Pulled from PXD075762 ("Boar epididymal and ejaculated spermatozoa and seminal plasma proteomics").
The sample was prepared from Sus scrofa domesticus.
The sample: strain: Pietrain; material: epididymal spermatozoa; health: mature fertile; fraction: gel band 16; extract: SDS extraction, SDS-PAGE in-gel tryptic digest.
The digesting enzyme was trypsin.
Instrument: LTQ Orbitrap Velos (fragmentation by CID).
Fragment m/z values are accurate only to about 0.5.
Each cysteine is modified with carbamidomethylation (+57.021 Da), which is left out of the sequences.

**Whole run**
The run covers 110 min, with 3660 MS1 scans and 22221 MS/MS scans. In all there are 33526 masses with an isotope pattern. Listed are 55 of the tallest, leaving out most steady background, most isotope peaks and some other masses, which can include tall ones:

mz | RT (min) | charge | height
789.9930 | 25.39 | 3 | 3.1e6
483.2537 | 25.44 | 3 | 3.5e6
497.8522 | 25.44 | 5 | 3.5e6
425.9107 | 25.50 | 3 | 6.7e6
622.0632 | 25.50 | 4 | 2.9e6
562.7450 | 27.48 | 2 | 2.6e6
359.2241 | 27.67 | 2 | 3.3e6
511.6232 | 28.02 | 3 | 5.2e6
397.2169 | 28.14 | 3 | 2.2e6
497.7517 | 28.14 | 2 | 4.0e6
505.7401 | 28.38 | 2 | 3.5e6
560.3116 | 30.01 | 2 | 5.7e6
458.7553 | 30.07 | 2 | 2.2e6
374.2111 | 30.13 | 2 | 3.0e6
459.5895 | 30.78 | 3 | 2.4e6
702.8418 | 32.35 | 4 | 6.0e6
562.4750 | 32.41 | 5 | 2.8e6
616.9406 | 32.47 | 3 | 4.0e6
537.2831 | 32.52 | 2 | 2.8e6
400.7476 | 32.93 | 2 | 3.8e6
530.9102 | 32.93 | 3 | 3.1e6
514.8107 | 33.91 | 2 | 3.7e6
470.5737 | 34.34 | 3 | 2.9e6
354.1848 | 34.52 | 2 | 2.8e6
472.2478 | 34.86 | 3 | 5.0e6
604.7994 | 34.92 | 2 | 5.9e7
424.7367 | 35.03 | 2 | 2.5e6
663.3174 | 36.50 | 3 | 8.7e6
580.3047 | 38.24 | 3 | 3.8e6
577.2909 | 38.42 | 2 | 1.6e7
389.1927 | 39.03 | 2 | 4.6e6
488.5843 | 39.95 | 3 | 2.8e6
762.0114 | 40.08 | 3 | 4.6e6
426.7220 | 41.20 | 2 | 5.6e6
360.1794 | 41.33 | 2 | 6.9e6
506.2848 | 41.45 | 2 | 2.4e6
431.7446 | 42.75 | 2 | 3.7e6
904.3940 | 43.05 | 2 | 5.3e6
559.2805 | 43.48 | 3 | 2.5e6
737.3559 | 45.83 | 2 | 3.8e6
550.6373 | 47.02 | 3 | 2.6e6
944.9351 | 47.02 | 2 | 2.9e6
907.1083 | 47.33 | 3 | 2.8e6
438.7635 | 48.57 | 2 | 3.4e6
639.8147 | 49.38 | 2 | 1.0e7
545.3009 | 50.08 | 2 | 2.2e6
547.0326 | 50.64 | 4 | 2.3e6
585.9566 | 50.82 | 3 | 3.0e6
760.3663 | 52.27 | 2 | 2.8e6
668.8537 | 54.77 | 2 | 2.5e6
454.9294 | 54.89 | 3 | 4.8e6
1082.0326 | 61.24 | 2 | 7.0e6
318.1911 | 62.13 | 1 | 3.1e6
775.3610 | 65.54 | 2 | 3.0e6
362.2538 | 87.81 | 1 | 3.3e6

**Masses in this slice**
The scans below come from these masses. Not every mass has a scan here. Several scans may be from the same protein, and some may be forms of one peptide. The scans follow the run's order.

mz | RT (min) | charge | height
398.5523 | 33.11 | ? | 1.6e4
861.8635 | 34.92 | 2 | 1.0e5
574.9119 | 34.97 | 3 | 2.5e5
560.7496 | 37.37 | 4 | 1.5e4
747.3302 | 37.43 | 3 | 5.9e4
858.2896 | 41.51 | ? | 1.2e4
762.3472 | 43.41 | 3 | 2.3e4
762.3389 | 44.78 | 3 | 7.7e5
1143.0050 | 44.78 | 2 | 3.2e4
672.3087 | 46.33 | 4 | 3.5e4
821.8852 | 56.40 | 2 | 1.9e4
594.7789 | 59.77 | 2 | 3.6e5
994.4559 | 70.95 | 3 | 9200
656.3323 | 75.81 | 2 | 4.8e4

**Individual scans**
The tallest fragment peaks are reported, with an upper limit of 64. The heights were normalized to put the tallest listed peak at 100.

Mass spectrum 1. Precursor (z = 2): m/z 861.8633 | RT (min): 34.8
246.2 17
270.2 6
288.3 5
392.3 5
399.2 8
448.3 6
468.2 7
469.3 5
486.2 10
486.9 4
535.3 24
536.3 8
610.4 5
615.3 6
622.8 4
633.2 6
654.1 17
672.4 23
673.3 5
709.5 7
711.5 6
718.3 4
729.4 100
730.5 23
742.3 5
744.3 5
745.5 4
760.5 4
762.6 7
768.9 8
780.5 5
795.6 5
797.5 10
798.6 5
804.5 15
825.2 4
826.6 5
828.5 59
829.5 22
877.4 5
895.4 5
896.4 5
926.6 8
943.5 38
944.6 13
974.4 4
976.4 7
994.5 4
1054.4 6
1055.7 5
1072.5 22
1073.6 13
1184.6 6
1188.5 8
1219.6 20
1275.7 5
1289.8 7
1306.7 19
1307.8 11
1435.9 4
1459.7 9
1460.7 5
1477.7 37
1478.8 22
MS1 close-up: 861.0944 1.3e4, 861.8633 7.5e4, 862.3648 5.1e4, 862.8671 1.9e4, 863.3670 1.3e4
Rank 1: DATESFEDVGHSSDAR, probability 99%
Matched peaks: y2 at 246.2, y4 at 448.3, y5 at 535.3, y6 at 672.4, y7 at 729.4, y8 at 828.5, y9 at 943.5, y10 at 1072.5, y11 at 1219.6, y11(2+) at 610.4, y12 at 1306.7, y12(2+) at 654.1, y13(2+) at 718.3, y14(2+) at 768.9, y15(2+) at 804.5, b3 at 288.3, b7 at 780.5, b8 at 895.4, b9 at 994.5, b11 at 1188.5, b12 at 1275.7, b14 at 1477.7, y7-18 at 711.5, y9-17 at 926.6, b3-18 at 270.2, b4-18 at 399.2, b5-18 at 486.2, b6-18 at 633.2, b8-18 at 877.4, b14-18 at 1459.7, y5 iso1 at 536.3, y6 iso1 at 673.3, y7 iso1 at 730.5, y8 iso1 at 829.5, y9 iso1 at 944.6, y10 iso1 at 1073.6, y12 iso1 at 1307.8, b14-18 iso1 at 1460.7, b14 iso1 at 1478.8

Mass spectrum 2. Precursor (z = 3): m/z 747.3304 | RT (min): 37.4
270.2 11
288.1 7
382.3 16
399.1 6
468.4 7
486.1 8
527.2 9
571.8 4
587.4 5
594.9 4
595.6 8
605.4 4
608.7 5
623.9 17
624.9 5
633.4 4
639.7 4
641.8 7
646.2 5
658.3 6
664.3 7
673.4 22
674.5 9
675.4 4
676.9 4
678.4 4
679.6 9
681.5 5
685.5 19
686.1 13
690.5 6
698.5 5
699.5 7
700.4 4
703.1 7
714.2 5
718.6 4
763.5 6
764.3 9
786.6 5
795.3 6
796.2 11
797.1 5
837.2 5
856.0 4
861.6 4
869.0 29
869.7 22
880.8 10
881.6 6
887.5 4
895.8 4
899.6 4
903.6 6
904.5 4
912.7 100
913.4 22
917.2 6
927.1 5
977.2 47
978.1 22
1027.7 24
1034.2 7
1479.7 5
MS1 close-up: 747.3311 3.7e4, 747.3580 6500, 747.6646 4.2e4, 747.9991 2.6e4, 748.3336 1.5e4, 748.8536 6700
Compared with scan 1, this peptide measures about 517.26 Da heavier. Recurring here: that scan's b3. Shifted by that mass, divided by the ion's charge: scan 1's y2 to 763.5 (y6 here), y11(2+) to 869.0 (y15(2+) here), y12(2+) to 912.7 (y16(2+) here), y13(2+) to 977.2 (y17(2+) here), y14(2+) to 1027.7 (y18(2+) here).
Rank 1: DATESFEDVGHSSDAREM[Oxidation]LK, probability 99%
Matched peaks: y6 at 763.5, y6(2+) at 382.3, y9(2+) at 527.2, y11(2+) at 623.9, y12(2+) at 673.4, y14(2+) at 795.3, y15(2+) at 869.0, y16(2+) at 912.7, y17(2+) at 977.2, y18(2+) at 1027.7, y18(3+) at 685.5, b3 at 288.1, b11(2+) at 594.9, y18-18(3+) at 679.6, b3-18 at 270.2, b4-18 at 399.1, b5-18 at 486.1

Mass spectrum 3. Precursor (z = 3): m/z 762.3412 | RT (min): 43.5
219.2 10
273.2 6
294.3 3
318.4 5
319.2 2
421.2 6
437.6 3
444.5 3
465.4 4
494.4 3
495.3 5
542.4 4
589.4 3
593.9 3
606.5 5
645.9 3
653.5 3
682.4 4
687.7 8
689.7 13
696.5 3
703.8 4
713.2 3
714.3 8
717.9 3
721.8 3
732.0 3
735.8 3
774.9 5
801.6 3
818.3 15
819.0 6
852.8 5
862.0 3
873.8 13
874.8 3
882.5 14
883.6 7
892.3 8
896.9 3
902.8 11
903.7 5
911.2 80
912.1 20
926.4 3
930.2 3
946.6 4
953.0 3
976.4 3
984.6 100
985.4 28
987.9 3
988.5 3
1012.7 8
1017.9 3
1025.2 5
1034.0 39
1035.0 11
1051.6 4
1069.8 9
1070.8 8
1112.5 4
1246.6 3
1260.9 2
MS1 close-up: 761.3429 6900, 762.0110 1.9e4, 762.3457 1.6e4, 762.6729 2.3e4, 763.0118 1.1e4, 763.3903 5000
Rank 1: FAVFGESSSSGTEM[Oxidation]N[Deamidated]NKNFSK, probability 55%; alternatively FAVFGESSSSGTEM[Oxidation]NN[Deamidated]KNFSK, probability 25%; alternatively FAVFGESSSSGTEM[Oxidation]NNKN[Deamidated]FSK, probability 5%
Localization is not certain.
Matched peaks, assuming the first: y4 at 495.3, y15(2+) at 818.3, y16(2+) at 882.5, y17(2+) at 911.2, y18(2+) at 984.6, y19(2+) at 1034.0, y19(3+) at 689.7, b2 at 219.2, b3 at 318.4, b4 at 465.4, b18(2+) at 953.0, y17-17(2+) at 902.8, y16-18(2+) or y16-17(2+) at 873.8, y20(2+) or b20(2+) at 1069.8

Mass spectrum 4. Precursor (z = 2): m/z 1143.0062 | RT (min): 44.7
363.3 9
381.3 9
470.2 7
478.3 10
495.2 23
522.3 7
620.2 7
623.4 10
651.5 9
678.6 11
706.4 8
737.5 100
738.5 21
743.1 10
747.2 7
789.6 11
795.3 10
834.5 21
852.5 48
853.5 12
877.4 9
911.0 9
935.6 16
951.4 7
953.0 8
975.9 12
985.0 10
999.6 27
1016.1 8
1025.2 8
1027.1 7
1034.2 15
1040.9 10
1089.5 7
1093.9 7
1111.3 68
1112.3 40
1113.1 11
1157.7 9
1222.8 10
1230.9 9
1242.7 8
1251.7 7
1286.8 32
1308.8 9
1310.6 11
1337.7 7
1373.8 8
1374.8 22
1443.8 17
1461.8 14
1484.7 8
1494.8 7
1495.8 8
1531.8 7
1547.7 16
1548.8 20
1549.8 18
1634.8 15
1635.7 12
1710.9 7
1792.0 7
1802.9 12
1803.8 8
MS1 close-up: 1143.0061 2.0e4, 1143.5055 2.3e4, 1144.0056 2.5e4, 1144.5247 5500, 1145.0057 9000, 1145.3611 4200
Rank 1: FAVFGESSSSGTEM[Oxidation]N[Deamidated]NKNFSK, probability 90%; alternatively FAVFGESSSSGTEM[Oxidation]NN[Deamidated]KNFSK, probability 5%
Localization is not certain.
Matched peaks, assuming the first: y3 at 381.3, y6 at 737.5, y7 at 852.5, y11 at 1286.8, y12 at 1373.8, y15 at 1634.8, y17(2+) at 911.0, y19(2+) at 1034.2, b5 at 522.3, b6 at 651.5, b7 at 738.5, b12 at 1157.7, b15 at 1548.8, b18(2+) at 953.0, y3-18 at 363.3, y4-17 at 478.3, y7-18 at 834.5, y12-18(2+) at 678.6, y13-17 at 1443.8, y17-18 at 1802.9, y19-18(2+) at 1025.2, b15-17 at 1531.8, y5 or a6 at 623.4, y8 or b10 at 999.6, y7 iso1 at 853.5, b15 iso1 at 1549.8, y15 iso1 at 1635.7, y17-18 iso1 at 1803.8

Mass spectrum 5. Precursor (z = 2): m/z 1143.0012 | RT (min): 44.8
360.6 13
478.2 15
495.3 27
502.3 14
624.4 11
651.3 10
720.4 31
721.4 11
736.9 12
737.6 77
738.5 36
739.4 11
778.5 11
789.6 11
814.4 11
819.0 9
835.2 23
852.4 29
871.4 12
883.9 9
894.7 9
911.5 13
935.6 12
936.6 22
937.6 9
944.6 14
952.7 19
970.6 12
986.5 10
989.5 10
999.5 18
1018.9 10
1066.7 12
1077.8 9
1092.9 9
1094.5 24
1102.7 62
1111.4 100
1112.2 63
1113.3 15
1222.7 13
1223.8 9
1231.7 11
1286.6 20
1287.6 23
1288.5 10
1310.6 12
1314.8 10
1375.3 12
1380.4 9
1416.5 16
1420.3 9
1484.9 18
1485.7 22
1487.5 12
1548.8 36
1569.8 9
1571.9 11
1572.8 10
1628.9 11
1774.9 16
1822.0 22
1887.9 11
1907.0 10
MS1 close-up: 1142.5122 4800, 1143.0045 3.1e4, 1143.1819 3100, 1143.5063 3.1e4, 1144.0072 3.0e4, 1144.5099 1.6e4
Rank 1: FAVFGESSSSGTEM[Oxidation]N[Deamidated]NKNFSK, probability 45%; alternatively FAVFGESSSSGTEM[Oxidation]NNKN[Deamidated]FSK, probability 5%; alternatively something else, probability 50%
Localization is not certain.
Matched peaks, assuming the first: y4 at 495.3, y6 at 737.6, y7 at 852.4, b6 at 651.3, b15 at 1548.8, y4-17 at 478.2, b7-18 or y6-17 at 720.4, y8 or b10 at 999.5, y11 or b13 at 1286.6, y6 iso1 at 738.5

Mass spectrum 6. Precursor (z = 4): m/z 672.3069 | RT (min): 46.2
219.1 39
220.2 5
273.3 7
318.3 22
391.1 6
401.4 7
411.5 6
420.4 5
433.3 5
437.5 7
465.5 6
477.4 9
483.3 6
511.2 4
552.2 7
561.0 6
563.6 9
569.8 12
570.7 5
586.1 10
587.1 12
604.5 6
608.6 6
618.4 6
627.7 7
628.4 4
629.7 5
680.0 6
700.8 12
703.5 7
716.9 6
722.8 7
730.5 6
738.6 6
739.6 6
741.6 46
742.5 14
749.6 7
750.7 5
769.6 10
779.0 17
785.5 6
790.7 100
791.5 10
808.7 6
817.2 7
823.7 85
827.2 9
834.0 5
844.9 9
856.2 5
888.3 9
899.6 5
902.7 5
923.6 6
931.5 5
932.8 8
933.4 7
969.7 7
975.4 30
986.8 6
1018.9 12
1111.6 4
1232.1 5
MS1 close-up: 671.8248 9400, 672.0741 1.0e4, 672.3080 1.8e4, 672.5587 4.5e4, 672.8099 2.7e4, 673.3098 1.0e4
Rank 1: FAVFGESSSSGTEM[Oxidation]N[Deamidated]NKNFSKLCK, probability 70%; alternatively FAVFGESSSSGTEM[Oxidation]NN[Deamidated]KNFSKLCK, probability 15%; alternatively FAVFGESSSSGTEM[Oxidation]NNKN[Deamidated]FSKLCK, probability 10%
Localization is not certain.
Matched peaks, assuming the first: y3 at 420.4, y9(2+) at 569.8, y11(2+) at 700.8, y14(2+) at 844.9, y14(3+) at 563.6, y15(2+) at 888.3, y16(2+) at 931.5, y17(2+) at 975.4, y18(2+) at 1018.9, y20(2+) at 1111.6, y20(3+) at 741.6, y21(3+) at 790.7, y22(3+) at 823.7, b2 at 219.1, b3 at 318.3

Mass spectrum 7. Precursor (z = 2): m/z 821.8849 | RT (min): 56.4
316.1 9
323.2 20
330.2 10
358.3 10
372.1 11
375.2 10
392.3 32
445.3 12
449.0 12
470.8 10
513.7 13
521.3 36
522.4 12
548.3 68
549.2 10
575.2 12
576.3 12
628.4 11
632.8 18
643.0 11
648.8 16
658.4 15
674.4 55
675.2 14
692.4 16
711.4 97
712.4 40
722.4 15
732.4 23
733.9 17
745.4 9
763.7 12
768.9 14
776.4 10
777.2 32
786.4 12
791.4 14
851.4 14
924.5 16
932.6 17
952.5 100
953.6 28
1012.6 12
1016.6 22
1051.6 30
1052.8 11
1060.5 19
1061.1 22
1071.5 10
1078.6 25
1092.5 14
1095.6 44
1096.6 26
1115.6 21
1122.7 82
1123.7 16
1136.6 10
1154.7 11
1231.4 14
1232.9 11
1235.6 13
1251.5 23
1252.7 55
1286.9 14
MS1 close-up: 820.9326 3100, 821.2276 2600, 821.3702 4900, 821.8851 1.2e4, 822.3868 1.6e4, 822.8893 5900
Rank 1: DNQYAVQIYGVCGR, probability 99%
Matched peaks: y3 at 392.3, y5 at 548.3, y6 at 711.4, y8 at 952.5, y9 at 1051.6, y10 at 1122.7, b3 at 358.3, b4 at 521.3, b8 at 932.6, b9 at 1095.6, b5-17 at 575.2, b6-17 at 674.4, b9-17 at 1078.6, a3 at 330.2, a7 at 791.4, b4 iso1 at 522.4, y5 iso1 at 549.2, y6 iso1 at 712.4, y8 iso1 at 953.6, b9 iso1 at 1096.6, y10 iso1 at 1123.7

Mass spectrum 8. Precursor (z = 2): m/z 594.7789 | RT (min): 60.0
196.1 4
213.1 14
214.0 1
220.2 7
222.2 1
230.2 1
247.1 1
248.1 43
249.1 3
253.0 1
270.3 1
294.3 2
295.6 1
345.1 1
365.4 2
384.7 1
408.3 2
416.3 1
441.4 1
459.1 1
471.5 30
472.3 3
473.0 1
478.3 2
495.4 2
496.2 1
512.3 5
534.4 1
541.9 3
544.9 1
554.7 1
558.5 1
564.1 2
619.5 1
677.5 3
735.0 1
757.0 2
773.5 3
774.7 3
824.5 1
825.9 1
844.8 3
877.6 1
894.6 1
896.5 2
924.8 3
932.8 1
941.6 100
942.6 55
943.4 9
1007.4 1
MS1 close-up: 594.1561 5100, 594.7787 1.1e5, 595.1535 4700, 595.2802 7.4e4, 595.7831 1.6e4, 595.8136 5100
Rank 1: SCPANFFAFK, probability 99%
Matched peaks: y3 at 365.4, y6 at 773.5, y8 at 941.6, y8(2+) at 471.5, b2 at 248.1, b6 at 677.5, y4-17 at 495.4, a2 at 220.2, y8 iso1 at 942.6

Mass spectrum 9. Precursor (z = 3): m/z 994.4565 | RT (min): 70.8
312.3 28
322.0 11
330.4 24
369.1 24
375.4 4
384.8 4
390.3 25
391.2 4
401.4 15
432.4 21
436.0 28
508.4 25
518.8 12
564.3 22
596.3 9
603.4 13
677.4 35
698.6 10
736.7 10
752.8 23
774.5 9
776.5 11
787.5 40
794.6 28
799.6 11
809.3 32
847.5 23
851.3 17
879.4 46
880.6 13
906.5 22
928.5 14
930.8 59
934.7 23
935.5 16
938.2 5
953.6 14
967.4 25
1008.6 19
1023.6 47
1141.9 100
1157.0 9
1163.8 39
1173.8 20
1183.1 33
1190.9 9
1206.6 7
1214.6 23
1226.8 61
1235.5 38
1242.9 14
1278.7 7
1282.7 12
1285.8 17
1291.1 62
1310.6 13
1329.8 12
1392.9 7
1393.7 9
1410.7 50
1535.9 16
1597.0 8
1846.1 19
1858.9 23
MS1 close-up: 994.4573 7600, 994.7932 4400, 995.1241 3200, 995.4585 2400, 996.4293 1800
Rank 1: [Acetyl]-ASEAEKTFQRFAVFGESSSSGTEMNNK, probability 90%
Matched peaks: y3 at 375.4, y6 at 736.7, y6(2+) at 369.1, y9 at 967.4, y11 at 1141.9, y15(2+) at 787.5, y22(2+) at 1226.8, y23(2+) at 1291.1, b3 at 330.4, b4 at 401.4, b8 at 906.5, b10 at 1190.9, b10(2+) at 596.3, y7-17 at 776.5, b3-18 at 312.3, b10-17 at 1173.8

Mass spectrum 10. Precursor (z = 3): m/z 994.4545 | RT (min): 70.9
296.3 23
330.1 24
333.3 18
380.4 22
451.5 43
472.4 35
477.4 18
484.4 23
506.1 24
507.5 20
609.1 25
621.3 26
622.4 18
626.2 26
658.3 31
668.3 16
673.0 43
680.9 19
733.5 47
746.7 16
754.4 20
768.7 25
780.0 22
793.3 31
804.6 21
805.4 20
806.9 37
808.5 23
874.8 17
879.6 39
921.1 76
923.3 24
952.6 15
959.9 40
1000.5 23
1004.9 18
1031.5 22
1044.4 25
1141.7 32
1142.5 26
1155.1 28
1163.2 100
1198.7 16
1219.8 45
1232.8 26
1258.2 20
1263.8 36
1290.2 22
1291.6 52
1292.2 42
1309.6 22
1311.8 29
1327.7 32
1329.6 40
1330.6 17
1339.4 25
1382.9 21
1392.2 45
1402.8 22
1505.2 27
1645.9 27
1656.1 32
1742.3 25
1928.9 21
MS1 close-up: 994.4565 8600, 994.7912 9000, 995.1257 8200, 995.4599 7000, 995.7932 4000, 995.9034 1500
Same precursor as scan 9 and at about the same time. Shared peaks include scan 9's b3, y11 and y23(2+).
Rank 1: [Acetyl]-ASEAEKTFQRFAVFGESSSSGTEMNNK, probability 90%
Matched peaks: y4 at 506.1, y7 at 793.3, y9(2+) at 484.4, y11 at 1141.7, y13 at 1327.7, y23(2+) at 1291.6, b3 at 330.1, b6 at 658.3, b7(2+) at 380.4, b13(2+) at 754.4, b16(2+) at 921.1, y13-18 or a11 at 1309.6

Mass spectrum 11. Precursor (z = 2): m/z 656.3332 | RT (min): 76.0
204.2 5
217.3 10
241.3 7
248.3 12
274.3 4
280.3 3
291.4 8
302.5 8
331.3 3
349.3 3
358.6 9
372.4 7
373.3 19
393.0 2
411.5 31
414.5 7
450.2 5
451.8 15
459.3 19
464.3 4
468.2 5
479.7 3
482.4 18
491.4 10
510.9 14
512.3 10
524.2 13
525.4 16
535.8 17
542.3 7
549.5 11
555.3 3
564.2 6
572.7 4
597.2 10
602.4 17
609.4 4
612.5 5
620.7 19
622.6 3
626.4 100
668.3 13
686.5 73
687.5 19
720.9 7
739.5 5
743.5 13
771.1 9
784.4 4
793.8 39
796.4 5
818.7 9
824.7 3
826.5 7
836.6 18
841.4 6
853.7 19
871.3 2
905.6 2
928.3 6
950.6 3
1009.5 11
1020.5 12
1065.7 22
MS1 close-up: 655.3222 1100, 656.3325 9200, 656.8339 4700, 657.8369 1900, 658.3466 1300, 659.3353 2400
Rank 1: [Gln->pyro-Glu]-QLFSNLGSAYTK, probability 99%
Matched peaks: y2 at 248.3, y3 at 411.5, y4 at 482.4, y6 at 626.4, y7 at 739.5, y8 at 853.7, b3 at 372.4, b4 at 459.3, b6 at 686.5, b7 at 743.5, y4-18 at 464.3, y6-17 at 609.4, y8-17 at 836.6, b5-18 at 555.3, b6 iso1 at 687.5

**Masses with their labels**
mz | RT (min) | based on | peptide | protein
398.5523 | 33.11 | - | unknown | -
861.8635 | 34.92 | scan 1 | DATESFEDVGHSSDAR | Cytochrome b5 (A0A4X1SFP3)
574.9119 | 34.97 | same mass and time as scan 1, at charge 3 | DATESFEDVGHSSDAR | Cytochrome b5 (A0A4X1SFP3)
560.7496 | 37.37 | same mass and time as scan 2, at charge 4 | DATESFEDVGHSSDAREM[Oxidation]LK | Cytochrome b5 (A0A4X1SFP3)
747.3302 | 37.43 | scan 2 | DATESFEDVGHSSDAREM[Oxidation]LK | Cytochrome b5 (A0A4X1SFP3)
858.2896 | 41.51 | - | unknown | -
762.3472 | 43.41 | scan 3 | FAVFGESSSSGTEM[Oxidation]N[Deamidated]NKNFSK (site uncertain) | TPPP2
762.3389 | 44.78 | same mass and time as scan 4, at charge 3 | FAVFGESSSSGTEM[Oxidation]N[Deamidated]NKNFSK (site uncertain) | TPPP2
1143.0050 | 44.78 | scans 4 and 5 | FAVFGESSSSGTEM[Oxidation]N[Deamidated]NKNFSK (site uncertain) | TPPP2
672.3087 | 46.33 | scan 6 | FAVFGESSSSGTEM[Oxidation]N[Deamidated]NKNFSKLCK (site uncertain) | TPPP2
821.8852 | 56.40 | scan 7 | DNQYAVQIYGVCGR | a variant or close relative of Uncharacterized protein (A0A4X1SHG0)
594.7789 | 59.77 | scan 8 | SCPANFFAFK | FAM3D
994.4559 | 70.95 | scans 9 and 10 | [Acetyl]-ASEAEKTFQRFAVFGESSSSGTEMNNK | TPPP2
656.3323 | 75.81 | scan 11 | [Gln->pyro-Glu]-QLFSNLGSAYTK | FAM3D

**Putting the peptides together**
- Scans 1 and 2: 2 peptides of Cytochrome b5 (A0A4X1SFP3). These scans cover residues 71-90 of its 148 residues.
- Scans 3, 4, 6, 9 and 10: 3 peptides of Tubulin polymerization promoting protein family member 2 (TPPP2, A0A8D0QLY7). These scans cover residues 2-35 of its 171 residues. Scan 5 may belong here too.
- Scans 8 and 11: 2 peptides of Actin-associated protein FAM107A (FAM3D, A0A5G2R7E3). These scans cover residues 59-68 and 159-170 of its 359 residues.